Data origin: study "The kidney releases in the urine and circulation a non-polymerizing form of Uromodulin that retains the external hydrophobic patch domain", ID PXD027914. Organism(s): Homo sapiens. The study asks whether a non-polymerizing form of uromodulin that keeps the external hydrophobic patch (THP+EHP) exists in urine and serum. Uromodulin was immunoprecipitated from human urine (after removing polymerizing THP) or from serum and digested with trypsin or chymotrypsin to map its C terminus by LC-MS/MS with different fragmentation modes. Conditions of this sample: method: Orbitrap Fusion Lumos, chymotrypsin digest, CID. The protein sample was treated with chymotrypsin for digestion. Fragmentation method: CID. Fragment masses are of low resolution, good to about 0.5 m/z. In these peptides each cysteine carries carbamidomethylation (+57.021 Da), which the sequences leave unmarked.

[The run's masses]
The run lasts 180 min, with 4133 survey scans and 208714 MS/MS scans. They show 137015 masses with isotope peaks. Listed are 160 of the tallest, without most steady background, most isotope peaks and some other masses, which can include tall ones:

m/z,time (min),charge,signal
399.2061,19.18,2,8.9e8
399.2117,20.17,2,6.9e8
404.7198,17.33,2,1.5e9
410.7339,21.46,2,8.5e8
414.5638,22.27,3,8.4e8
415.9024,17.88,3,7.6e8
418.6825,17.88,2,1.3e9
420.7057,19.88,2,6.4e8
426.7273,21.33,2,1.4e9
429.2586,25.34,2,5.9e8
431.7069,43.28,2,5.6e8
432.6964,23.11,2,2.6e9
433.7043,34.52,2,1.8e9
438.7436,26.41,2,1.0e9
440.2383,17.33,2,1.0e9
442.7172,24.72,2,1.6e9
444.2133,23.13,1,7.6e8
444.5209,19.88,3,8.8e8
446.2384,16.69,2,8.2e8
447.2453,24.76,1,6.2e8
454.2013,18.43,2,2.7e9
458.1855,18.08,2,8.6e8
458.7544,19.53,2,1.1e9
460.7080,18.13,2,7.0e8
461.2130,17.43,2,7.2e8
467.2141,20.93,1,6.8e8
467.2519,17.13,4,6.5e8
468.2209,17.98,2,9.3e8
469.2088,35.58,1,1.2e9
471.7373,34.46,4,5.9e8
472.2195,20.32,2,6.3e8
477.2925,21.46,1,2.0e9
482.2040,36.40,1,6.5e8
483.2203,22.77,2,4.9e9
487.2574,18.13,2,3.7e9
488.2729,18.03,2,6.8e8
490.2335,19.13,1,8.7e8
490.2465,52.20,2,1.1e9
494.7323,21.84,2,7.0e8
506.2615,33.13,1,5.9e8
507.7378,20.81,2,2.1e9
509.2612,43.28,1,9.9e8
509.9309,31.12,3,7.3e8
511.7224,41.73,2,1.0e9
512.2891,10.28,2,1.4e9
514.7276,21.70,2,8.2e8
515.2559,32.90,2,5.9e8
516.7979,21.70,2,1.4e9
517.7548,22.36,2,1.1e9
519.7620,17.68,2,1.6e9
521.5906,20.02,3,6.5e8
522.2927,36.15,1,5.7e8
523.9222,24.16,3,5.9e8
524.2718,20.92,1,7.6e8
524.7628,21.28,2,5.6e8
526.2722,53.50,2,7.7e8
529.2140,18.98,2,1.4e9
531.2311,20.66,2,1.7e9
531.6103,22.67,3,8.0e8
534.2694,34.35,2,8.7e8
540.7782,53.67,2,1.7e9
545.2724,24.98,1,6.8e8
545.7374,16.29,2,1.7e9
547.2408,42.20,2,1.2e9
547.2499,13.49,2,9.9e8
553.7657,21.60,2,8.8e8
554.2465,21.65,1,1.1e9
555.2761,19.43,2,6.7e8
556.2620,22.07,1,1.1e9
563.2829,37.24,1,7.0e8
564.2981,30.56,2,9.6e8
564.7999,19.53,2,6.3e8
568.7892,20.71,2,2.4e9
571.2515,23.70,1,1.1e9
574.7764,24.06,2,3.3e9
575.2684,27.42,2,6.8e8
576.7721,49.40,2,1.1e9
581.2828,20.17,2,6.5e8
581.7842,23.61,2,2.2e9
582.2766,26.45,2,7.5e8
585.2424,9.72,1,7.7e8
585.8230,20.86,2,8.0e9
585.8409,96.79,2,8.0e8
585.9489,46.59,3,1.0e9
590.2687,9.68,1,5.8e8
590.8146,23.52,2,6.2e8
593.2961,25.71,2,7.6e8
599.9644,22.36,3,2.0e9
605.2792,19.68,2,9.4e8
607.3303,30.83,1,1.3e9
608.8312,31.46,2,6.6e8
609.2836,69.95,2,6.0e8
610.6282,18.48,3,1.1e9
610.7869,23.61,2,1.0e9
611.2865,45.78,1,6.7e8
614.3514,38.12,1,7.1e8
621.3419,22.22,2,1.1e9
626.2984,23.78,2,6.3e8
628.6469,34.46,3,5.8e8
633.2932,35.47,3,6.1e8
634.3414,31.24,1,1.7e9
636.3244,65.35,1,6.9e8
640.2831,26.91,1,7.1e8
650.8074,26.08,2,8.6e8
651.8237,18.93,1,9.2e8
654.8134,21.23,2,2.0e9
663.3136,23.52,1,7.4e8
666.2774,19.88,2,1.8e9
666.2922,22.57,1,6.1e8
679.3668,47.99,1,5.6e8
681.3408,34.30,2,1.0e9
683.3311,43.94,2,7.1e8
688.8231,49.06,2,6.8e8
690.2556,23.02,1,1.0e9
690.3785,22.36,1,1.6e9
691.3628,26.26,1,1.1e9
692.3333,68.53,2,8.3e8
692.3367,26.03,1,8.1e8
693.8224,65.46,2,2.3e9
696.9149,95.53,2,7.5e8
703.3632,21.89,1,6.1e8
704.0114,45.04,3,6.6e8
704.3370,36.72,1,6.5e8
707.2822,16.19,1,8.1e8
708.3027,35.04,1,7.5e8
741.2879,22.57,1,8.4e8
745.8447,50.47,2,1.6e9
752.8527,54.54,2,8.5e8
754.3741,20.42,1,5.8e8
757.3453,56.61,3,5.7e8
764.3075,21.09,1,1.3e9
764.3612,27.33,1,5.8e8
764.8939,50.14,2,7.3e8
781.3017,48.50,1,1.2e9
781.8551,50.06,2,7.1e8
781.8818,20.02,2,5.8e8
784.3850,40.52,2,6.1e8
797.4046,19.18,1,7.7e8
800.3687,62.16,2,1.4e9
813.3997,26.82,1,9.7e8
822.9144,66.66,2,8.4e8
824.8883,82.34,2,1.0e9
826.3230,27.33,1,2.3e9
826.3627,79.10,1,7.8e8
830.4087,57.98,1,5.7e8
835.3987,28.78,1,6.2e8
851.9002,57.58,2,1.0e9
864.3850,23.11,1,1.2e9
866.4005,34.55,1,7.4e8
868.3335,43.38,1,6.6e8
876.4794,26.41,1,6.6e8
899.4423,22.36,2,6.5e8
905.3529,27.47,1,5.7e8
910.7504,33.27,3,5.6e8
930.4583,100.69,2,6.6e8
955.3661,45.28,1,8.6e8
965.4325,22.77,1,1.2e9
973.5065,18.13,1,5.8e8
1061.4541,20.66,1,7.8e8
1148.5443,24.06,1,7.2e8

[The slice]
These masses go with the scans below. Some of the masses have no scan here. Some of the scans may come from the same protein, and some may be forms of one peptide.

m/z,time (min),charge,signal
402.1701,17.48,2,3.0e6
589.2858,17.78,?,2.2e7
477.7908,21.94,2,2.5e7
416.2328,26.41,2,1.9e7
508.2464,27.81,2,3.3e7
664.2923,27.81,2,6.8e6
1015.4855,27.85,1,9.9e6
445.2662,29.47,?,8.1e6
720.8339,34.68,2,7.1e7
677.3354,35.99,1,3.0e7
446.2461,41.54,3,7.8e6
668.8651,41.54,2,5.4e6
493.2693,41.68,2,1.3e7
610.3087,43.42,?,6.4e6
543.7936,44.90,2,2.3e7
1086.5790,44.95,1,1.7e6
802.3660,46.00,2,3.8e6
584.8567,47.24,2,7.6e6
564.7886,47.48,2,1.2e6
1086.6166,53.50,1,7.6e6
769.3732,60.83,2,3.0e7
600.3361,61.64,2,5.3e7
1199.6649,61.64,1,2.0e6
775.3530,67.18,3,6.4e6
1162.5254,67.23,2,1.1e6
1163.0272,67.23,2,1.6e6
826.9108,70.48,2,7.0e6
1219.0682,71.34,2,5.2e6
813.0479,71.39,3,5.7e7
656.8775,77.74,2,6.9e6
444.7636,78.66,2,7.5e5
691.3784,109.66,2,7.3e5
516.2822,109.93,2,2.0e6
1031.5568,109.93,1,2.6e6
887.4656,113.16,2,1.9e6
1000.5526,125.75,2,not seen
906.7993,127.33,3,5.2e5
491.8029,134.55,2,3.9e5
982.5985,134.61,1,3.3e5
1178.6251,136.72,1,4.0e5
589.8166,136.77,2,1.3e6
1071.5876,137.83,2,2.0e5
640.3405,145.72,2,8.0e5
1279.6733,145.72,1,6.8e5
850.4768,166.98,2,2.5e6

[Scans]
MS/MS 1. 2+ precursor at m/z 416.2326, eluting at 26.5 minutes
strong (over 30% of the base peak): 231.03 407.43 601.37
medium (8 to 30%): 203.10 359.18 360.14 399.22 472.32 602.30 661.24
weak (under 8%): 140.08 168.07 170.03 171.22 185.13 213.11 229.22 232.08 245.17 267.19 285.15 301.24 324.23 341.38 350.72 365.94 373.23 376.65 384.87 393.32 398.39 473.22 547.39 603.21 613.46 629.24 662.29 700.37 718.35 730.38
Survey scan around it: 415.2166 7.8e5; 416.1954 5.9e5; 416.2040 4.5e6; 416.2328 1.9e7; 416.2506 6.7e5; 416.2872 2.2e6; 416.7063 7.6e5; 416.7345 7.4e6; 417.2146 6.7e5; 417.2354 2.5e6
Peaks accounted for: y_5 (601.37), b_2 (231.03), parent-H2O++ (407.43), y_5 isotope (602.30), y_2 or a_2 (203.10), y_4 (472.32), b_3 (360.14), y_3 (359.18), b_4 (473.22), y_5++ (301.24), b_6 (700.37), y_2-H2O (185.13), y_6 (730.38), b_5 (629.24), b_2-H2O (213.11)
Hits:
1. TEEIRAL (0.99)
From: Napsin-A (NAPSA, O96009)

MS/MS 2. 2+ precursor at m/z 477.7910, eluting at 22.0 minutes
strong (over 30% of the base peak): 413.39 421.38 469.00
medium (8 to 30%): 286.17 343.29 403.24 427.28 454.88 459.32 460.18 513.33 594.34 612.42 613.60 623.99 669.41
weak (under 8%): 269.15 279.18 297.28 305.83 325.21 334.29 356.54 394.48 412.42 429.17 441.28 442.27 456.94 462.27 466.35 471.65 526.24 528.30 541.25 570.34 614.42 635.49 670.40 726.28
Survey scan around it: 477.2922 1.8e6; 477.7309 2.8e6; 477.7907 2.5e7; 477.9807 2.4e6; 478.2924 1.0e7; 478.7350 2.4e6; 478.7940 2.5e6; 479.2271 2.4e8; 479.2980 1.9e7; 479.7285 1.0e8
Peaks accounted for: parent-H2O++ (469.00), y_8++ (413.39), y_7 or b_6 (669.41), b_2 or y_3 (286.17), b_5 (612.42), y_4 (343.29), b_5-H2O (594.34), b_4 (513.33), y_5 (442.27), y_4-H2O (325.21), y_6 (570.34), b_2-NH3 (269.15)
Hits:
1. ERVKVGPGL (0.99)
From: Napsin-A (NAPSA, O96009)

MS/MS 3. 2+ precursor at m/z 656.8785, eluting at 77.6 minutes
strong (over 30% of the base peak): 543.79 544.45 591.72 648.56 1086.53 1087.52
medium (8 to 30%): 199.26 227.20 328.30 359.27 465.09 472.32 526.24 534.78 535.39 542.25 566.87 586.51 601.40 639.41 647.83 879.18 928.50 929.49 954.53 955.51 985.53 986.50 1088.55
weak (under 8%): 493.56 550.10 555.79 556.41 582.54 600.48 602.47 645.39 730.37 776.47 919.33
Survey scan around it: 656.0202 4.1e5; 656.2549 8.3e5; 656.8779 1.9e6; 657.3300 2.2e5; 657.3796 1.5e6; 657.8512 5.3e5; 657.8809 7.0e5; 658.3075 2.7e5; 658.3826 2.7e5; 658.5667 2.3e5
Compared with scan 1, this peptide measures about 481.29 Da heavier. The peaks in common include scan 1's y_3, y_4, y_5 and y_6. Moved by the same mass: scan 1's b_4 to 954.53 (b_9 here).
Peaks accounted for: y_10++ (543.79), y_10 (1086.53), b_11++ or y_11-H2O++ (591.72), y_9 (985.53), y_8 (928.50), y_8++ (465.09), y_9 isotope (986.50), parent-H2O++ (647.83), y_5 (601.40), y_3 (359.27), b_9 (954.53), b_3 (328.30), b_2 (227.20), y_4 (472.32), y_10-H2O++ (534.78), a_2 (199.26), y_11++ (600.48), y_5 isotope (602.47), y_9++ (493.56), b_10++ (555.79), y_6 (730.37)
Hits:
1. LITGPTEEIRAL (0.99)
From: Napsin-A (NAPSA, O96009)

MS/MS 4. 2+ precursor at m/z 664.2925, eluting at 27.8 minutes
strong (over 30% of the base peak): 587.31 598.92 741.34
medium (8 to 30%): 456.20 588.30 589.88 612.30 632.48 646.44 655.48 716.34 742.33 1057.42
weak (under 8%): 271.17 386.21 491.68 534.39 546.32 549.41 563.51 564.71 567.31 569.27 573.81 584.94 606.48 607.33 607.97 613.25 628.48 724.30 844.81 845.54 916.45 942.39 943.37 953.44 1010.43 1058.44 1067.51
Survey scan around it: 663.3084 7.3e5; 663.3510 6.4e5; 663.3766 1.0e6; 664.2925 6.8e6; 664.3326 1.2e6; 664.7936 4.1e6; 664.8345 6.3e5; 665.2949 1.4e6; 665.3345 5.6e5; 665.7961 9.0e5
Peaks accounted for: b_6 (741.34), y_6 (587.31), b_11++ (598.92), parent-H2O++ (655.48), b_6 isotope (742.33), b_5 (612.30), y_6 isotope (588.30), y_7 (716.34), y_10 (1057.42), b_11-H2O++ (589.88), y_9 (942.39), b_3 (386.21), b_8 (953.44), b_10 (1067.51), b_2 (271.17), y_6-H2O (569.27), b_9 (1010.43), y_10 isotope (1058.44), b_5 isotope (613.25), b_6-NH3 (724.30), y_9 isotope (943.37)
Hits:
1. NRDPEEPDGGEL (0.99)
From: Napsin-A (NAPSA, O96009)

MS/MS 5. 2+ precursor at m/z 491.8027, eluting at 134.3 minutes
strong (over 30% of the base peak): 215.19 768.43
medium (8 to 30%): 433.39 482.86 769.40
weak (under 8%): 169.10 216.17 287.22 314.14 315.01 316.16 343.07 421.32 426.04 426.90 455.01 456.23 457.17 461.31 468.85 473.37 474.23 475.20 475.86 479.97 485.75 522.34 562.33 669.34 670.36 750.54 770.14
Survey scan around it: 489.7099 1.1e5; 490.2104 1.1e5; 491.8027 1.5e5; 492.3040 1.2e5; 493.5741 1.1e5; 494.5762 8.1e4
Peaks accounted for: b_7 (768.43), y_2 (215.19), b_7 isotope (769.40), parent-H2O++ (482.86), b_6 (669.34), y_3 (314.14), b_7-H2O (750.54), b_5 (522.34), b_4 (421.32), b_6 isotope (670.36), y_4 (461.31)
Hits:
1. IPPLTFVPV (0.99)
From: Napsin-A (NAPSA, O96009)

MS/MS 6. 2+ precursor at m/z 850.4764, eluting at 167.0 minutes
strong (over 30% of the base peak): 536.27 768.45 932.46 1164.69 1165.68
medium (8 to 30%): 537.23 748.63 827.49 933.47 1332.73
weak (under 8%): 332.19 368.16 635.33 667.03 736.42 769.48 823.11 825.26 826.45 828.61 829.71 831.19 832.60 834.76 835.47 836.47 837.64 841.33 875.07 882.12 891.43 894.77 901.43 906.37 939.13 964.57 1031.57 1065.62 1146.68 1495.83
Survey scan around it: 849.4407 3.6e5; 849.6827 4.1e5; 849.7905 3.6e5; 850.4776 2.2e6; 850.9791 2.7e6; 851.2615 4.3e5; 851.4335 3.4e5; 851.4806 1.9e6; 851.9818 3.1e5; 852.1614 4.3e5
Against scan 5, this peptide measures about 717.35 Da heavier. The peaks in common include scan 5's b_7. Shifted by that mass: that scan's y_2 to 932.46 (y_8 here), y_3 to 1031.57 (y_9 here).
Peaks accounted for: b_11 (1164.69), y_4 (536.27), y_8 (932.46), b_7 (768.45), b_11 isotope (1165.68), y_4 isotope (537.23), b_13 (1332.73), y_8 isotope (933.47), b_9 (964.57), y_2 (368.16), b_11-H2O (1146.68), b_10 (1065.62), b_7 isotope (769.48), b_14 (1495.83), y_6 (736.42), y_5 (635.33), y_7 (835.47), y_9 (1031.57)
Hits:
1. IPPLTFVPVTVPAYW (0.99)
From: Napsin-A (NAPSA, O96009)

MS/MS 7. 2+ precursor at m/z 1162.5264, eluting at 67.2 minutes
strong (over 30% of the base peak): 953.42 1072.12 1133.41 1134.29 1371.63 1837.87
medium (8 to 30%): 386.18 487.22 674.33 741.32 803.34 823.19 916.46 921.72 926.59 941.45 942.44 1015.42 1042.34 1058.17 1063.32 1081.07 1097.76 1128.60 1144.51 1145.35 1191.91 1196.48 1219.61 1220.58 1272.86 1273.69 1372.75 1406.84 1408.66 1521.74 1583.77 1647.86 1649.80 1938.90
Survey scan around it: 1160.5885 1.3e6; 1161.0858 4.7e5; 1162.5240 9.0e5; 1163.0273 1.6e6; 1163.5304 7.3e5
Compared with scan 4, this peptide measures about 996.47 Da heavier. Recurring here: scan 4's b_3, b_6 and b_8. Moved by the same mass: scan 4's y_6 to 1583.77 (y_16 here), y_9 to 1938.90 (y_19 here).
Peaks accounted for: b_18 (1837.87), b_8 (953.42), y_14 (1371.63), b_21++ (1072.12), y_18++ (921.72), b_13 (1408.66), y_19 (1938.90), y_16 (1583.77), b_14 (1521.74), y_4 (487.22), y_9 (916.46), b_11 (1196.48), b_6 (741.32), y_10 (1015.42), y_8 (803.34), y_14 isotope (1372.75), b_3 (386.18), y_11 (1128.60)
Hits:
1. NRDPEEPDGGELVLGGSDPAHY (0.90)
From: Napsin-A (NAPSA, O96009)

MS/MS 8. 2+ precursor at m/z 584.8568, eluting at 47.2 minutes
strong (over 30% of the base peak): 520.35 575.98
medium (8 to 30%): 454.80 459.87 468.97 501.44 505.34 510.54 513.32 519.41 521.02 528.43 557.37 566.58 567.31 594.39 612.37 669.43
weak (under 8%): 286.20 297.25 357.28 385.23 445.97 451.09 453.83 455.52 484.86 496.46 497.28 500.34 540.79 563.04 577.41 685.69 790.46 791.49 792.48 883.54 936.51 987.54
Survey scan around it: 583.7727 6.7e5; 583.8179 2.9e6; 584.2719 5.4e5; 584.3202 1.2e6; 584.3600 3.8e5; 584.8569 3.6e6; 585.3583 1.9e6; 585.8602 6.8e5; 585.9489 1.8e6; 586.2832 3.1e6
Compared with scan 2, the neutral mass is about 214.13 Da heavier. The peaks in common include that scan's b_4 and b_5. Moved by the same mass, divided by the ion's charge: scan 2's y_4 to 557.37 (y_6 here), y_8++ to 520.35 (y_10++ here).
Peaks accounted for: parent-H2O++ (575.98), y_10++ (520.35), b_9++ (468.97), b_10++ (519.41), y_6 (557.37), b_5 (612.37), b_4 (513.32), b_6 (669.43), b_5-H2O (594.39), y_9 (883.54), b_9 (936.51), a_3 (357.28), y_5 (500.34), b_2 (286.20)
Hits:
1. ERVKVGPGLTL (0.99)
From: Napsin-A (NAPSA, O96009)

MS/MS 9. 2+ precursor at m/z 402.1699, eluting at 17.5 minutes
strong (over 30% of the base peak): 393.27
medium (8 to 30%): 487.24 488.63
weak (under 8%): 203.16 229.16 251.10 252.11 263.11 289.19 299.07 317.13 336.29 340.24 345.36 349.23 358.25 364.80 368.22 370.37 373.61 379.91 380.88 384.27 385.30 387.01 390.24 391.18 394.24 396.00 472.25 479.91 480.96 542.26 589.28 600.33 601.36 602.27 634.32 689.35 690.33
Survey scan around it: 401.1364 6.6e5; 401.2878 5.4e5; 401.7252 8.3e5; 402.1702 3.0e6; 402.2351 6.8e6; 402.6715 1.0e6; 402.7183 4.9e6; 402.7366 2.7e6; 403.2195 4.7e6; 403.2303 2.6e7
Peaks accounted for: parent-H2O++ (393.27), y_4 (487.24), b_4 (317.13), y_3 (390.24), y_5 (602.27), b_4-H2O (299.07), y_6 (689.35)
Hits:
1. GGSDPAHY (0.99)
From: Napsin-A (NAPSA, O96009)

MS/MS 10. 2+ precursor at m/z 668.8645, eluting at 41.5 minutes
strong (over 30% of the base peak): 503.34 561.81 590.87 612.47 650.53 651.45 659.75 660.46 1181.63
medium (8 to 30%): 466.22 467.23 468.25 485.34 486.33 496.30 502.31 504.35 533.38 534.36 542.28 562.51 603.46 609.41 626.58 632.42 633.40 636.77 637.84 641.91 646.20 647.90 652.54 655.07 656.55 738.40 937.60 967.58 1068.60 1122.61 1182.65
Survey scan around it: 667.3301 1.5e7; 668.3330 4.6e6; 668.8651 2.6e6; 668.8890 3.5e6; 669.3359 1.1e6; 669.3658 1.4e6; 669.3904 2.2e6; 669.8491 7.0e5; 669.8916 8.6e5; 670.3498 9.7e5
Peaks accounted for: parent-H2O++ (659.75), y_10++ (561.81), b_11 (1181.63), y_11++ (612.47), y_9++ (533.38), b_11 isotope (1182.65), y_5 (609.41), y_4 (496.30), b_10 (1068.60), y_10 (1122.61), y_6 (738.40)
Hits:
1. ITGPTEEIRALH (0.99)
From: Napsin-A (NAPSA, O96009)

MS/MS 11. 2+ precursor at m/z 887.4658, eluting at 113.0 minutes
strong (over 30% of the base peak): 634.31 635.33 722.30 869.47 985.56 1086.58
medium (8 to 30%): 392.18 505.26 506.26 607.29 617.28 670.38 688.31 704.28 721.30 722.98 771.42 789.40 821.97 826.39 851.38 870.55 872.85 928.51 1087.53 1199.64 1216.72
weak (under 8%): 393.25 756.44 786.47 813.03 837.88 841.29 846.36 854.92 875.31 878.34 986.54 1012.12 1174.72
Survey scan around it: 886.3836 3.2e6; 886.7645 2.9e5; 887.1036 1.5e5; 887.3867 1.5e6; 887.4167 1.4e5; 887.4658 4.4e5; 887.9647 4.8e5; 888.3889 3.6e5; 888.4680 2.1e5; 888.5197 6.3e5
Against scan 3, the neutral mass is about 461.17 Da heavier. The peaks in common include scan 3's y_8, y_9 and y_10. Shifted by that mass, divided by the ion's charge: that scan's b_2 to 688.31 (b_7 here), b_3 to 789.40 (b_8 here), b_10++ to 786.47 (b_15++ here).
Peaks accounted for: y_10 (1086.58), y_9 (985.56), b_8 (789.40), b_16++ (821.97), y_11 (1199.64), y_8 (928.51), b_7 (688.31), b_8-H2O (771.42), b_7-H2O (670.38), y_10 isotope (1087.53), y_9 isotope (986.54), parent-H2O++ (878.34), b_9 (846.36), b_15++ (786.47)
Hits:
1. DTGTSLITGPTEEIRAL (0.90)
From: Napsin-A (NAPSA, O96009)

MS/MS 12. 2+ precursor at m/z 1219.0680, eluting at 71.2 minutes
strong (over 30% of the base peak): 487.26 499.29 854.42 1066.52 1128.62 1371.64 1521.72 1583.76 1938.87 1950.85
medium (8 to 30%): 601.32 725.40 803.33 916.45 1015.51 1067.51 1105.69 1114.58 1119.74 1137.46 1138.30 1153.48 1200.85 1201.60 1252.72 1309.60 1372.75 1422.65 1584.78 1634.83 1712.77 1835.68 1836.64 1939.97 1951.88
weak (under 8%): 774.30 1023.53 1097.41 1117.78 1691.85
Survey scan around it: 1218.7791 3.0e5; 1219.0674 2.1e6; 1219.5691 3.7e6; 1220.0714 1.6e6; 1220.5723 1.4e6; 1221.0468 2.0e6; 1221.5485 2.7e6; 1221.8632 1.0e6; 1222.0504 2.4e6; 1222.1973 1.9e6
Relative to scan 7, the neutral mass is about 113.08 Da heavier. The peaks in common include scan 7's y_4, y_8, y_9, y_10, y_11, y_14, y_16 and y_19. Moved by the same mass: scan 7's b_3 to 499.29 (b_4 here), b_6 to 854.42 (b_7 here), b_8 to 1066.52 (b_9 here), b_11 to 1309.60 (b_12 here), b_13 to 1521.72 (b_14 here).
Peaks accounted for: b_9 (1066.52), b_19 (1950.85), y_14 (1371.64), y_11 (1128.62), y_19 (1938.87), b_7 (854.42), y_16 (1583.76), y_4 (487.26), b_4 (499.29), b_14 (1521.72), b_19 isotope (1951.88), b_15 (1634.83), y_9 (916.45), y_8 (803.33), b_6 (725.40), y_14 isotope (1372.75), b_9 isotope (1067.51), b_12 (1309.60), b_22-H2O++ (1119.74), y_19 isotope (1939.97), y_21++ (1105.69), b_13 (1422.65), y_10 (1015.51), y_16 isotope (1584.78), y_17 (1712.77), b_16 (1691.85)
Hits:
1. LNRDPEEPDGGELVLGGSDPAHY (0.99)
From: Napsin-A (NAPSA, O96009)

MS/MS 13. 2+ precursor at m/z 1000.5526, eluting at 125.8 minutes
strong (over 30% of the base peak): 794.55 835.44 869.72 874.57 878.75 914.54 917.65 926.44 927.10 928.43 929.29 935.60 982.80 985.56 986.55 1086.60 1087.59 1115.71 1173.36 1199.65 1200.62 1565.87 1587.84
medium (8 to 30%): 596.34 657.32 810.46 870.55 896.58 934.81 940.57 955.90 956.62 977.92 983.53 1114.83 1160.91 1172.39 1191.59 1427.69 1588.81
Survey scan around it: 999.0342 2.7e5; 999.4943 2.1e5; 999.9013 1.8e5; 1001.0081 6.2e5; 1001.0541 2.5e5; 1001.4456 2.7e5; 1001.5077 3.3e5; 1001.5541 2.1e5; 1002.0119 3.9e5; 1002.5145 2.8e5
Against scan 11, this peptide measures about 226.17 Da heavier. Shared peaks include scan 11's y_8, y_9, y_10 and y_11. Moved by the same mass: that scan's b_7 to 914.54 (b_9 here).
Peaks accounted for: y_10 (1086.60), y_9 (985.56), y_10 isotope (1087.59), y_8 (928.43), y_11 (1199.65), y_9 isotope (986.55), b_9 (914.54), y_11 isotope (1200.62), y_12++ (657.32), b_9-H2O (896.58)
Hits:
1. ILDTGTSLITGPTEEIRAL (0.90)
From: Napsin-A (NAPSA, O96009)

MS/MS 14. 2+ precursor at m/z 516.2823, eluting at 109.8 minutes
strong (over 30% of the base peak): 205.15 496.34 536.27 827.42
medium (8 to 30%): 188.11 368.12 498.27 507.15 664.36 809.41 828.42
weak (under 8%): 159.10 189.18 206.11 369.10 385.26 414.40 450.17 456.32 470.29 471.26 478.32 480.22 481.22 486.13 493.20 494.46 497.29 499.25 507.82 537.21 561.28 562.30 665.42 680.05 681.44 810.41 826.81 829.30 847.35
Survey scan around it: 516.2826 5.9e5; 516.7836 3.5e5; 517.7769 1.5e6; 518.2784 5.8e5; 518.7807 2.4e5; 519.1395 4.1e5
Compared with scan 6, this peptide measures about 668.39 Da lighter. The peaks in common include that scan's y_2 and y_4. Moved by the same mass: that scan's b_11 to 496.34 (b_5 here), b_13 to 664.36 (b_7 here), b_14 to 827.42 (b_8 here).
Peaks accounted for: b_8 (827.42), y_4 (536.27), b_5 (496.34), y_1 (205.15), b_8 isotope (828.42), y_1-NH3 (188.11), b_7 (664.36), y_2 (368.12), parent-H2O++ (507.15), b_8-H2O (809.41), y_4 isotope (537.21), b_5-H2O (478.32), b_5 isotope (497.29), b_7 isotope (665.42), b_8-H2O isotope (810.41), y_2 isotope (369.10), Imm-W (159.10)
Hits:
1. VPVTVPAYW (0.90)
From: Napsin-A (NAPSA, O96009)

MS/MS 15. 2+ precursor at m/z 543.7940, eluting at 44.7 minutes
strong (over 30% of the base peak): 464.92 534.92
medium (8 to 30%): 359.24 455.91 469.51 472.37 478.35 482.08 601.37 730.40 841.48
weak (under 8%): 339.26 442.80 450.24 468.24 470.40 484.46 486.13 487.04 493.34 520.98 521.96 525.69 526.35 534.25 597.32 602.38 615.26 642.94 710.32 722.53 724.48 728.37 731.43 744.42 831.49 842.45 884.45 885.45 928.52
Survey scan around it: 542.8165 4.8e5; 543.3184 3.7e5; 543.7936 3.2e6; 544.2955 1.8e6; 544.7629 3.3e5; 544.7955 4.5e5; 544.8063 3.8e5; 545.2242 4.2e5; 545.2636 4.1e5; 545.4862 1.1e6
Against scan 3, this peptide measures about 226.17 Da lighter. The peaks in common include scan 3's y_3, y_4, y_5, y_6, y_8, y_8++ and y_9++. Moved by the same mass: that scan's b_9 to 728.37 (b_7 here).
Peaks accounted for: y_8++ (464.92), parent-H2O++ (534.92), y_5 (601.37), b_9++ (478.35), y_6 (730.40), y_3 (359.24), y_8-H2O++ (455.91), y_4 (472.37), b_5-H2O (468.24), b_8 (884.45), y_9++ (493.34), b_5 (486.13), y_7 (831.49), b_7 (728.37), y_5 isotope (602.38), y_8 (928.52), b_6-H2O (597.32), b_4-H2O (339.26), b_6 (615.26), y_6 isotope (731.43), b_7-H2O (710.32), b_8 isotope (885.45)
Hits:
1. TGPTEEIRAL (0.99)
From: Napsin-A (NAPSA, O96009)

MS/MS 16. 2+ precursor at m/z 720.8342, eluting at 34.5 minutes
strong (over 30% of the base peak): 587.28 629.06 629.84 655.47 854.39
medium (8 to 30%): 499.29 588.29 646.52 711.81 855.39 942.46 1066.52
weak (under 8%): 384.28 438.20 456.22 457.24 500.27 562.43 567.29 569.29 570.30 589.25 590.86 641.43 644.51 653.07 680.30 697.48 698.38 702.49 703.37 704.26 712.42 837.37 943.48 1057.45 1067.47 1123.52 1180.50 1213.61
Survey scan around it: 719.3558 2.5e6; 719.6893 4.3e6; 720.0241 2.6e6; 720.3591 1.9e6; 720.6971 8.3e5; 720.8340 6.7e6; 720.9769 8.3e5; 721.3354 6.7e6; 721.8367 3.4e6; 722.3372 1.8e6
Against scan 4, the neutral mass is about 113.08 Da heavier. Recurring here: that scan's y_6, y_9 and y_10. Shifted by that mass: that scan's b_2 to 384.28 (b_3 here), b_3 to 499.29 (b_4 here), b_6 to 854.39 (b_7 here), b_8 to 1066.52 (b_9 here), b_9 to 1123.52 (b_10 here).
Peaks accounted for: b_7 (854.39), y_6 (587.28), b_12++ or y_12-H2O++ (655.47), b_4 (499.29), b_7 isotope (855.39), y_9 (942.46), y_6 isotope (588.29), parent-H2O++ (711.81), b_12-H2O++ (646.52), b_9 (1066.52), y_10 (1057.45), b_11 (1180.50), y_6-H2O (569.29), y_9 isotope (943.48), b_3 (384.28), y_11 (1213.61), b_4 isotope (500.27), b_10 (1123.52), b_9 isotope (1067.47), b_7-NH3 (837.37), y_6-H2O isotope (570.30)
Hits:
1. LNRDPEEPDGGEL (0.99)
From: Napsin-A (NAPSA, O96009)

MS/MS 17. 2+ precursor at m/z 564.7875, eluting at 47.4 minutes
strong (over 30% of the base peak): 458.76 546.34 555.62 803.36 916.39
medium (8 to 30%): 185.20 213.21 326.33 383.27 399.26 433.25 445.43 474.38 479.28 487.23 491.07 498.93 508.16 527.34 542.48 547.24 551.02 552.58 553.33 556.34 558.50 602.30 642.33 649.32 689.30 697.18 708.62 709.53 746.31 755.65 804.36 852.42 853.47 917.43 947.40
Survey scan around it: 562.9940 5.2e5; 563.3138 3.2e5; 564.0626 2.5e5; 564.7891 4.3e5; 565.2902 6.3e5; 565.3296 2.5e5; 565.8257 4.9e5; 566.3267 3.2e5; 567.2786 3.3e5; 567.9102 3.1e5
Compared with scan 9, the neutral mass is about 325.24 Da heavier. The peaks in common include scan 9's y_4, y_5 and y_6. Moved by the same mass: scan 9's b_4 to 642.33 (b_7 here).
Peaks accounted for: y_9 (916.39), y_9++ (458.76), y_8 (803.36), parent-H2O++ (555.62), b_2 (213.21), y_7 (746.31), y_9 isotope (917.43), b_10++ (474.38), y_4 (487.23), b_7 (642.33), b_4 (383.27), a_2 (185.20), y_6 (689.30), b_10 (947.40), b_6 (527.34), y_8 isotope (804.36), b_3 (326.33), y_5 (602.30)
Hits:
1. LVLGGSDPAHY (0.99)
From: Napsin-A (NAPSA, O96009)

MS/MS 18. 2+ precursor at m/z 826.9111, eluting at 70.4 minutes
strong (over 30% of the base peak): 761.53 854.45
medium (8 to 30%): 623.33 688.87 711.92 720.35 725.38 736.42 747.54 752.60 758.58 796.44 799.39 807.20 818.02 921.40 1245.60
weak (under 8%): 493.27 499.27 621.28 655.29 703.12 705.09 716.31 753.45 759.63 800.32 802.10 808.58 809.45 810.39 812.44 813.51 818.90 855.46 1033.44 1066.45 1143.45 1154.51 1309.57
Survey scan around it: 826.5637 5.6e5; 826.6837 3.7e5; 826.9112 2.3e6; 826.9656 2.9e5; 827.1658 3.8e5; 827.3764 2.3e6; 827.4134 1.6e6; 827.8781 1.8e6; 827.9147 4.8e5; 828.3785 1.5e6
Compared with scan 16, this peptide measures about 212.15 Da heavier. Recurring here: that scan's b_4, b_7 and b_9. Moved by the same mass: that scan's y_6 to 799.39 (y_8 here), y_9 to 1154.51 (y_11 here).
Peaks accounted for: b_14++ or y_14-H2O++ (761.53), b_7 (854.45), y_8 (799.39), b_13++ (711.92), parent-H2O++ (818.02), b_6 (725.38), b_4 (499.27), y_11 (1154.51), b_7 isotope (855.46), y_8 isotope (800.32), b_9 (1066.45), b_12++ (655.29), b_12 (1309.57)
Hits:
1. LNRDPEEPDGGELVL (0.99)
From: Napsin-A (NAPSA, O96009)

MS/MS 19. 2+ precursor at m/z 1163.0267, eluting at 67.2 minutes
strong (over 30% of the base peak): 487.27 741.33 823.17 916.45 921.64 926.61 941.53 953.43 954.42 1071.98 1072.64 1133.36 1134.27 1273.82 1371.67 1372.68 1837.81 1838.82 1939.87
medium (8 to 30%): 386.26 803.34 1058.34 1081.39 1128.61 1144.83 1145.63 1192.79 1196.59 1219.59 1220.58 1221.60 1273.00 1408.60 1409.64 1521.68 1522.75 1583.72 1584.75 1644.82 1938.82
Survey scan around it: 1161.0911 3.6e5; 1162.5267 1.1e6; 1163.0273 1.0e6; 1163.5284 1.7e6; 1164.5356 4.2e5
Peaks accounted for: b_8 (953.43), y_14 (1371.67), b_18 isotope (1838.82), b_18 (1837.81), y_14 isotope (1372.68), y_18++ (921.64), b_8 isotope (954.42), y_4 (487.27), b_21++ (1071.98), b_6 (741.33), y_9 (916.45), y_16 (1583.72), b_13 (1408.60), y_16 isotope (1584.75), y_11 (1128.61), y_8 (803.34), b_14 (1521.68), y_19 (1938.82), b_3 (386.26), b_14 isotope (1522.75), b_13 isotope (1409.64), b_11 (1196.59)
Hits:
1. NRDPEEPDGGELVLGGSDPAHY via the M+1 peak (0.90)
From: Napsin-A (NAPSA, O96009)

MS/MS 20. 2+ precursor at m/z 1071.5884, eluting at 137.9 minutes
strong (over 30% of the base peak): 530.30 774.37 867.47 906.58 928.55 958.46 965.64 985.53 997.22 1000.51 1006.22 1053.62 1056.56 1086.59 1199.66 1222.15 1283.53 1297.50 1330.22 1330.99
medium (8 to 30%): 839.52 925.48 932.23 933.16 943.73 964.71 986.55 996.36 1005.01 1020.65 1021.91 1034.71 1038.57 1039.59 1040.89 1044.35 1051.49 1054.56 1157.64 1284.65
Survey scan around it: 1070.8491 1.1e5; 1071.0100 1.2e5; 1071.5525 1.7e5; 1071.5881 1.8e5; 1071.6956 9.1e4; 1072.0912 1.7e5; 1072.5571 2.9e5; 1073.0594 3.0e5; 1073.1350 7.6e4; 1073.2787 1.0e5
Compared with scan 13, this peptide measures about 142.07 Da heavier. The peaks in common include that scan's y_8, y_9, y_10 and y_11. Shifted by that mass: scan 13's b_9 to 1056.56 (b_11 here).
Peaks accounted for: y_9 (985.53), y_10 (1086.59), b_20++ (1006.22), y_11 (1199.66), b_11 (1056.56), y_8 (928.55), y_19++ (1000.51), b_11-H2O (1038.57), b_12 (1157.64), b_10-H2O (925.48), b_11-H2O isotope (1039.59), y_9 isotope (986.55)
Hits:
1. AAILDTGTSLITGPTEEIRAL (0.90)
From: Napsin-A (NAPSA, O96009)

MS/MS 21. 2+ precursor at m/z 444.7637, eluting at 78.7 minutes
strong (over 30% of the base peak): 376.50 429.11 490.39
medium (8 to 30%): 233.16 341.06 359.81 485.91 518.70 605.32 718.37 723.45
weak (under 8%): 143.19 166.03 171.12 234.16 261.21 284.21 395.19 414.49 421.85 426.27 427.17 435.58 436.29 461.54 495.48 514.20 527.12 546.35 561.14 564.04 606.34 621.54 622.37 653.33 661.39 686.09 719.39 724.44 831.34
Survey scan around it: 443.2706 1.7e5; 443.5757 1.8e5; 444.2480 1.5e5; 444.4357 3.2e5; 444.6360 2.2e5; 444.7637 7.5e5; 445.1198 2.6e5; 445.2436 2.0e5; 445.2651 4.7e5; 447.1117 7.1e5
Peaks accounted for: y_4 (490.39), y_6 (718.37), b_7 (723.45), y_5 (605.32), y_6++ (359.81), y_6 isotope (719.39), y_1 (166.03), b_2 (171.12), b_3 (284.21), a_2 (143.19), b_7 isotope (724.44)
Hits:
1. GLLDKPVF (0.99)
From: Napsin-A (NAPSA, O96009)

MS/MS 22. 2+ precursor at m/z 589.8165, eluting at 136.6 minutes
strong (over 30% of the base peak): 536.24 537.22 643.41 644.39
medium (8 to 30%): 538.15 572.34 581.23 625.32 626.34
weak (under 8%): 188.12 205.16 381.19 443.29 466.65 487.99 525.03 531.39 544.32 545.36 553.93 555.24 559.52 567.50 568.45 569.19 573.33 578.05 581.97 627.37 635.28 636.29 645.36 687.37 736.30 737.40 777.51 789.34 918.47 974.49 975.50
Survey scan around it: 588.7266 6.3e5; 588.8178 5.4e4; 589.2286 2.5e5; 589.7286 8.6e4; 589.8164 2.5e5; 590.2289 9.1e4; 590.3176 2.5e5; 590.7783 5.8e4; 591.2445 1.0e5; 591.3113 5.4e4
Compared with scan 14, this peptide measures about 147.07 Da heavier. Recurring here: scan 14's y_1 and y_4. Shifted by that mass: that scan's b_5 to 643.41 (b_6 here), b_8 to 974.49 (b_9 here).
Peaks accounted for: y_4 (536.24), b_6 (643.41), b_6-H2O (625.32), b_9 (974.49), y_5 (635.28), y_1 (205.16), b_5 (544.32), y_6 (736.30), b_4 (443.29), y_5 isotope (636.29)
Hits:
1. FVPVTVPAYW (0.90)
From: Napsin-A (NAPSA, O96009)

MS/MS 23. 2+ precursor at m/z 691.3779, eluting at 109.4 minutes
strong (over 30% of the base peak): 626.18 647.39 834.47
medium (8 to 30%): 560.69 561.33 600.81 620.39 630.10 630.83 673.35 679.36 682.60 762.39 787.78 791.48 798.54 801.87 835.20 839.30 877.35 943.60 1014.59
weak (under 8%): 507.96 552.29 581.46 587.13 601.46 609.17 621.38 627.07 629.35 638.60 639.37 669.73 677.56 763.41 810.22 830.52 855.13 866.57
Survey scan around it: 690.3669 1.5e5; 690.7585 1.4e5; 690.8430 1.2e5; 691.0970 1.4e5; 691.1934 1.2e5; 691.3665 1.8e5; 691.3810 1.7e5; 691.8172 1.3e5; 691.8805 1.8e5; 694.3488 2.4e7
Peaks accounted for: y_6-H2O (647.39), y_7 (762.39), b_7 (620.39), parent-H2O++ (682.60), b_10 (943.60), b_11 (1014.59), b_7 isotope (621.38), y_7 isotope (763.41), b_9 (830.52), y_5 (552.29)
Hits:
1. HAAIGGIPLLAGEY (0.90)
From: Napsin-A (NAPSA, O96009)

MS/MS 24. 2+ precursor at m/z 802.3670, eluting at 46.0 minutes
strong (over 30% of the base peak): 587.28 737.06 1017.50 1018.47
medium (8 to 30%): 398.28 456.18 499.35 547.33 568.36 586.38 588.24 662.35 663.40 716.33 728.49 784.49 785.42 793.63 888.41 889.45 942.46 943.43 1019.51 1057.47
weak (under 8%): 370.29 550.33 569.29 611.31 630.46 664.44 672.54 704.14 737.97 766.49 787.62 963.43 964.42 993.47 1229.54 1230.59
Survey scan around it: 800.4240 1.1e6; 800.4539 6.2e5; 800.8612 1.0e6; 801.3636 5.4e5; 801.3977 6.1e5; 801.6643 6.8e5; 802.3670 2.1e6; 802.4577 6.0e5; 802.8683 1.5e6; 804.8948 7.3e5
Against scan 16, this peptide measures about 163.07 Da heavier. The peaks in common include that scan's y_6, y_9 and y_10. Moved by the same mass: scan 16's b_3 to 547.33 (b_4 here), b_4 to 662.35 (b_5 here), b_7 to 1017.50 (b_8 here), b_9 to 1229.54 (b_10 here).
Peaks accounted for: b_8 (1017.50), y_6 (587.28), b_13++ (737.06), b_8 isotope (1018.47), y_6 isotope (588.24), b_5 (662.35), b_7 (888.41), y_9 (942.46), parent-H2O++ (793.63), y_7 (716.33), b_5 isotope (663.40), b_7 isotope (889.45), y_9 isotope (943.43), b_4 (547.33), y_10 (1057.47), b_10 (1229.54)
Hits:
1. YLNRDPEEPDGGEL (0.99)
From: Napsin-A (NAPSA, O96009)

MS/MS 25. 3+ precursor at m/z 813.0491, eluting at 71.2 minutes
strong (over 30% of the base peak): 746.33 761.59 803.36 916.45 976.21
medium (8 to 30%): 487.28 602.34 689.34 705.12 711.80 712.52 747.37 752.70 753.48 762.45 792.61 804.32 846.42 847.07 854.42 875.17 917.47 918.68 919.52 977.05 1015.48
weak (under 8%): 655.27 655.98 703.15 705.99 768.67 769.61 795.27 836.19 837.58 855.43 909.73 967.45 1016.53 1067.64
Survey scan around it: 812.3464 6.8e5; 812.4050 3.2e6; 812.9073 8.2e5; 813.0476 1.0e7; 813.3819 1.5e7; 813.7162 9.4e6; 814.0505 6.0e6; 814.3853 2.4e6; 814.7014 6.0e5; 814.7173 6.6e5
The same neutral mass as scan 12, at another charge and at about the same time. Recurring here: that scan's b_7, y_4, y_8, y_9 and y_10.
Peaks accounted for: b_14++ (761.59), y_8 (803.36), y_9 (916.45), b_19++ (976.21), y_7 (746.33), b_18++ (918.68), y_8 isotope (804.32), b_16++ (846.42), y_9 isotope (917.47), b_13++ (711.80), y_16++ (792.61), y_7 isotope (747.37), b_17++ (875.17), y_4 (487.28), b_7 (854.42), y_10 (1015.48), y_5 (602.34), y_6 (689.34), y_10 isotope (1016.53), b_12++ (655.27), b_7 isotope (855.43)
Hits:
1. LNRDPEEPDGGELVLGGSDPAHY (0.90)
From: Napsin-A (NAPSA, O96009)

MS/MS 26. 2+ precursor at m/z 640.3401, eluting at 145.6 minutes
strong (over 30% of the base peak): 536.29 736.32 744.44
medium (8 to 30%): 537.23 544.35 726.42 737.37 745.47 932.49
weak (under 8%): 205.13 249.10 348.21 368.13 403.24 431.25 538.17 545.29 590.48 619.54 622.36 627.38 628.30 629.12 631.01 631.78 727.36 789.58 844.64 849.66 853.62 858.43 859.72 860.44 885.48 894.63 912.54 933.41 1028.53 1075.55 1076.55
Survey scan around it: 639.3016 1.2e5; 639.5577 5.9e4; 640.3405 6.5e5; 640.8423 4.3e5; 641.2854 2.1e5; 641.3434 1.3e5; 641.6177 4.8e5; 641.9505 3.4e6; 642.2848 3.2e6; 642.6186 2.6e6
Relative to scan 22, this peptide measures about 101.05 Da heavier. Shared peaks include that scan's y_1, y_4 and y_6. Shifted by that mass: that scan's b_4 to 544.35 (b_5 here), b_6 to 744.44 (b_7 here), b_9 to 1075.55 (b_10 here).
Peaks accounted for: y_4 (536.29), b_7 (744.44), y_6 (736.32), b_5 (544.35), b_7 isotope (745.47), y_4 isotope (537.23), y_8 (932.49), b_7-H2O (726.42), y_6 isotope (737.37), b_10 (1075.55), b_5 isotope (545.29), b_3 (348.21), b_6-NH3 (628.30), y_8 isotope (933.41), b_2 (249.10), b_9-H2O (894.63), b_10 isotope (1076.55), b_7-H2O isotope (727.36), y_2 (368.13), b_6-H2O (627.38), b_9 (912.54), b_6-NH3 isotope (629.12), y_1 (205.13)
Hits:
1. TFVPVTVPAYW (0.99)
From: Napsin-A (NAPSA, O96009)

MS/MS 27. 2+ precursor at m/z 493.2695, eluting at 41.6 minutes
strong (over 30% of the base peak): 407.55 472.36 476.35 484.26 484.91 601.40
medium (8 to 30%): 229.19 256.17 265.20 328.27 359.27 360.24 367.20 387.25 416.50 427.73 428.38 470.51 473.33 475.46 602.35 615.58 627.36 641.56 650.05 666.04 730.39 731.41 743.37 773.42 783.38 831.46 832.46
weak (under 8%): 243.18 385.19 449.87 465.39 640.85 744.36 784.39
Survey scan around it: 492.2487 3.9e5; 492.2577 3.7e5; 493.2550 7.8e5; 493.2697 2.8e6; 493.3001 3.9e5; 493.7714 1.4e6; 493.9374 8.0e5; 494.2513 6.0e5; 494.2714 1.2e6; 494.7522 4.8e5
Compared with scan 15, the neutral mass is about 101.05 Da lighter. Shared peaks include that scan's y_3, y_4, y_5, y_6 and y_7. Shifted by that mass, divided by the ion's charge: that scan's b_5 to 385.19 (b_4 here), b_7 to 627.36 (b_6 here), b_8 to 783.38 (b_7 here), b_9++ to 427.73 (b_8++ here).
Peaks accounted for: parent-H2O++ (484.26), y_5 (601.40), y_4 (472.36), y_3 (359.27), y_6 (730.39), y_5 isotope (602.35), y_7 (831.46), y_4 isotope (473.33), b_8++ (427.73), y_7++ (416.50), b_7 (783.38), y_7 isotope (832.46), b_4-H2O (367.20), b_6 (627.36), b_3 (256.17), b_4 (385.19), b_7 isotope (784.39)
Hits:
1. GPTEEIRAL (0.99)
From: Napsin-A (NAPSA, O96009)

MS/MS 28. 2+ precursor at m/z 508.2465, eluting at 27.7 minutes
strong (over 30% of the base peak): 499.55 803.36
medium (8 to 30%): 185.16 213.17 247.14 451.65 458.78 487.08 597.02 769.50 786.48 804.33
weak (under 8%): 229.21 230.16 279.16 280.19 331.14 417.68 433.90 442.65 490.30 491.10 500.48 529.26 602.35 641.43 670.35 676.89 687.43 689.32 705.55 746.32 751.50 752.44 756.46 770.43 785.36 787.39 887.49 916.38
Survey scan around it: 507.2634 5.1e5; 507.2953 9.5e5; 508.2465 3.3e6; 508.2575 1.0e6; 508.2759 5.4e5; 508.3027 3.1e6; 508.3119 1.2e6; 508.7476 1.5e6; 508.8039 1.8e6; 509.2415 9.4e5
Relative to scan 17, the neutral mass is about 113.08 Da lighter. Recurring here: scan 17's y_4, y_5, y_6, y_7, y_8, y_9 and y_9++. Shifted by that mass: scan 17's b_3 to 213.17 (b_2 here), b_7 to 529.26 (b_6 here).
Peaks accounted for: y_8 (803.36), parent-H2O++ (499.55), y_8 isotope (804.33), b_2 (213.17), a_2 (185.16), y_4 (487.08), y_9++ (458.78), b_6 (529.26), y_5 (602.35), y_8-H2O (785.36), y_7 (746.32), y_9 (916.38), y_6 (689.32)
Hits:
1. VLGGSDPAHY (0.99)
From: Napsin-A (NAPSA, O96009)

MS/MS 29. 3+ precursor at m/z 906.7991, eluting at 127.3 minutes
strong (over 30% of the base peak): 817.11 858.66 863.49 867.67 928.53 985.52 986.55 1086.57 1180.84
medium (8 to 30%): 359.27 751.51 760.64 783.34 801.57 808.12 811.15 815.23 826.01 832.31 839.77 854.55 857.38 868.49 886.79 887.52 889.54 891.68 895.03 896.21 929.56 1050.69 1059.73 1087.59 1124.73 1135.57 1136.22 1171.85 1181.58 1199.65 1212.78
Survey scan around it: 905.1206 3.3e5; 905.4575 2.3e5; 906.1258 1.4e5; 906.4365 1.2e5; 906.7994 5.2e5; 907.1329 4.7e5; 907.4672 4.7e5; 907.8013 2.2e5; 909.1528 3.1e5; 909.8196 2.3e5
Compared with scan 20, the neutral mass is about 576.21 Da heavier. Recurring here: scan 20's y_8, y_9, y_10 and y_11.
Peaks accounted for: b_17++ (867.67), y_9 (985.52), b_23++ (1180.84), b_17-H2O++ (858.66), b_25+++ (863.49), b_16++ (817.11), y_10 (1086.57), y_9 isotope (986.55), y_8 (928.53), b_18++ (896.21), b_16-H2O++ (808.12), y_10 isotope (1087.59), b_15++ (760.64), y_11-H2O (1181.58), y_11 (1199.65), b_8 (832.31), b_21++ (1059.73), y_3 (359.27), y_8 isotope (929.56), b_21-H2O++ (1050.69)
Hits:
1. CAKGCAAILDTGTSLITGPTEEIRAL (0.90)
From: Napsin-A (NAPSA, O96009)

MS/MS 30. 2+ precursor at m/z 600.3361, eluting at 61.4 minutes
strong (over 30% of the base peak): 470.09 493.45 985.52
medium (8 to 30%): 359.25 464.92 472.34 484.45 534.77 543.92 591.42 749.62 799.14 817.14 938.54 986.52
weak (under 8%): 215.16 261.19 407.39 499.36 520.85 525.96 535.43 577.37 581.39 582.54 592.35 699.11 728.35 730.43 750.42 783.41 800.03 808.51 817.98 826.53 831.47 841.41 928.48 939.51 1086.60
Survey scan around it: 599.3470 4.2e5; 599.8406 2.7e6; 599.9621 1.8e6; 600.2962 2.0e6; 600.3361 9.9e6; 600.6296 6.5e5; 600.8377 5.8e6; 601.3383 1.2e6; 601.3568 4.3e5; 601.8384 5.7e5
Relative to scan 15, this peptide measures about 113.08 Da heavier. Shared peaks include that scan's y_3, y_4, y_6, y_7, y_8, y_8++ and y_9++. Shifted by that mass: that scan's b_6 to 728.35 (b_7 here), b_7 to 841.41 (b_8 here).
Peaks accounted for: b_5 (470.09), y_9++ (493.45), y_9 (985.52), parent-H2O++ (591.42), y_10++ (543.92), b_10++ or y_10-H2O++ (534.77), y_9-H2O++ (484.45), y_8++ (464.92), y_4 (472.34), y_3 (359.25), y_9 isotope (986.52), y_8 (928.48), b_8 (841.41), y_6 (730.43), b_2 (215.16), y_10 (1086.60), b_7 (728.35), y_7 (831.47), b_6-H2O (581.39)
Hits:
1. ITGPTEEIRAL (0.99)
From: Napsin-A (NAPSA, O96009)

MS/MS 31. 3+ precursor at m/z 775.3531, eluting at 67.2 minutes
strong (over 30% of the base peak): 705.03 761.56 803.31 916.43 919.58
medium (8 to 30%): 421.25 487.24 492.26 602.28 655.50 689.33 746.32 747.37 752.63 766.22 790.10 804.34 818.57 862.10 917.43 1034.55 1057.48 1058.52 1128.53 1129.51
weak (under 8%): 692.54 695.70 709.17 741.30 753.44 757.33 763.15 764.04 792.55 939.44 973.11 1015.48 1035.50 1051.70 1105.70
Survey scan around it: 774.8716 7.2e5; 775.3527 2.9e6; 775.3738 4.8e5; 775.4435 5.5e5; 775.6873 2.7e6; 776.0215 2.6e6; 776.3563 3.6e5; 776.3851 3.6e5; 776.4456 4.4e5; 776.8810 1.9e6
Same neutral mass as scan 7, at another charge and at about the same time. Shared peaks include scan 7's b_6, y_4, y_8, y_9, y_10 and y_11.
Peaks accounted for: b_14++ (761.56), b_13++ (705.03), y_8 (803.31), b_18++ (919.58), y_9 (916.43), b_15++ (790.10), b_17++ (862.10), y_7 (746.32), y_11 (1128.53), b_16++ (818.57), y_8 isotope (804.34), b_12++ (655.50), y_11 isotope (1129.51), y_5 (602.28), y_4 (487.24), y_7 isotope (747.37), y_6 (689.33), y_9 isotope (917.43), b_6 (741.30), y_16++ (792.55), y_10 (1015.48), y_21++ (1105.70)
Hits:
1. NRDPEEPDGGELVLGGSDPAHY (0.90)
From: Napsin-A (NAPSA, O96009)

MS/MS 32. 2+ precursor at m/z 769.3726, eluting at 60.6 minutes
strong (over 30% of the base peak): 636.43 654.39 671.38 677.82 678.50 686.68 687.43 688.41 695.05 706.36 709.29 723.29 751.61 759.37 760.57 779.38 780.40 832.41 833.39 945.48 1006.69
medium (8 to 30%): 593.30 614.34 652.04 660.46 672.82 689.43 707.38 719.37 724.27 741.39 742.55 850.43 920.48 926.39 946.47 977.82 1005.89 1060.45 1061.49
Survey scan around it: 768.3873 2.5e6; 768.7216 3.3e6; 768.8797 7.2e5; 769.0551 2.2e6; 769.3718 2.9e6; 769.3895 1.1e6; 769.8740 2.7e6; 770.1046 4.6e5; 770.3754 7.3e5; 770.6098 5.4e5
Peaks accounted for: b_8 (832.41), y_7 (706.36), b_9 (945.48), b_8 isotope (833.39), b_9 isotope (946.47), b_13++ (660.46), b_10 (1060.45), y_7 isotope (707.38), b_7 (719.37), y_6 (593.30)
Hits:
1. CAKGCAAILDTGTSL (0.90)
From: Napsin-A (NAPSA, O96009)

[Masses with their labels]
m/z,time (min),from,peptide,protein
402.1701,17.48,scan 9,GGSDPAHY,NAPSA
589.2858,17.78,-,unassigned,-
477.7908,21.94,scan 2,ERVKVGPGL,NAPSA
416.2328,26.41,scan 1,TEEIRAL,NAPSA
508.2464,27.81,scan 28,VLGGSDPAHY,NAPSA
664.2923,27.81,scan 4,NRDPEEPDGGEL,NAPSA
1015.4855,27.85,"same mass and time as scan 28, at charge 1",VLGGSDPAHY,NAPSA
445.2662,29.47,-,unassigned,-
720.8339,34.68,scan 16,LNRDPEEPDGGEL,NAPSA
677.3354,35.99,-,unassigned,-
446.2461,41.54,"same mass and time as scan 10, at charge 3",ITGPTEEIRALH,NAPSA
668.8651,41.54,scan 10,ITGPTEEIRALH,NAPSA
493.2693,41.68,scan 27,GPTEEIRAL,NAPSA
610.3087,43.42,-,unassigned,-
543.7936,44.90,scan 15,TGPTEEIRAL,NAPSA
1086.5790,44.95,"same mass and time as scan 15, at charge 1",TGPTEEIRAL,NAPSA
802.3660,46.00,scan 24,YLNRDPEEPDGGEL,NAPSA
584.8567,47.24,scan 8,ERVKVGPGLTL,NAPSA
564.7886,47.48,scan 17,LVLGGSDPAHY,NAPSA
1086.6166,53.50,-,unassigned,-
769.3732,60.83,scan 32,CAKGCAAILDTGTSL,NAPSA
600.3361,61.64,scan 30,ITGPTEEIRAL,NAPSA
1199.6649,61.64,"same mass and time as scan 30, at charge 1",ITGPTEEIRAL,NAPSA
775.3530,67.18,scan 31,NRDPEEPDGGELVLGGSDPAHY,NAPSA
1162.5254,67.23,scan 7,NRDPEEPDGGELVLGGSDPAHY,NAPSA
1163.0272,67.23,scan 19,NRDPEEPDGGELVLGGSDPAHY via the M+1 peak,NAPSA
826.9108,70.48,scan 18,LNRDPEEPDGGELVL,NAPSA
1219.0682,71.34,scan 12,LNRDPEEPDGGELVLGGSDPAHY,NAPSA
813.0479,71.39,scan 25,LNRDPEEPDGGELVLGGSDPAHY,NAPSA
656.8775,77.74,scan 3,LITGPTEEIRAL,NAPSA
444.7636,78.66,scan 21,GLLDKPVF,NAPSA
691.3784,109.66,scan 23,HAAIGGIPLLAGEY,NAPSA
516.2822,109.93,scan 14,VPVTVPAYW,NAPSA
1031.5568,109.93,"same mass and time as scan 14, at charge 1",VPVTVPAYW,NAPSA
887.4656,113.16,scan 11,DTGTSLITGPTEEIRAL,NAPSA
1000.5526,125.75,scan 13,ILDTGTSLITGPTEEIRAL,NAPSA
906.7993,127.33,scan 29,CAKGCAAILDTGTSLITGPTEEIRAL,NAPSA
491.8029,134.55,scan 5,IPPLTFVPV,NAPSA
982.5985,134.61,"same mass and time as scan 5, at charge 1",IPPLTFVPV,NAPSA
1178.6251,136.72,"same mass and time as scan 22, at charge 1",FVPVTVPAYW,NAPSA
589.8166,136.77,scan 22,FVPVTVPAYW,NAPSA
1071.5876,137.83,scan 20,AAILDTGTSLITGPTEEIRAL,NAPSA
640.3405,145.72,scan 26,TFVPVTVPAYW,NAPSA
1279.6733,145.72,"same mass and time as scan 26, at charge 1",TFVPVTVPAYW,NAPSA
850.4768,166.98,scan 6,IPPLTFVPVTVPAYW,NAPSA

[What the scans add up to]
- Scans 1, 2, 3, 4, 5, 6, 7, 8, 9, 10, 11, 12, 13, 14, 15, 16, 17, 18, 19, 20, 21, 22, 23, 24, 25, 26, 27, 28, 29, 30, 31 and 32: 29 peptides of Napsin-A (NAPSA, O96009). These scans cover residues 210-217, 220-258 and 263-313 of its 420 residues.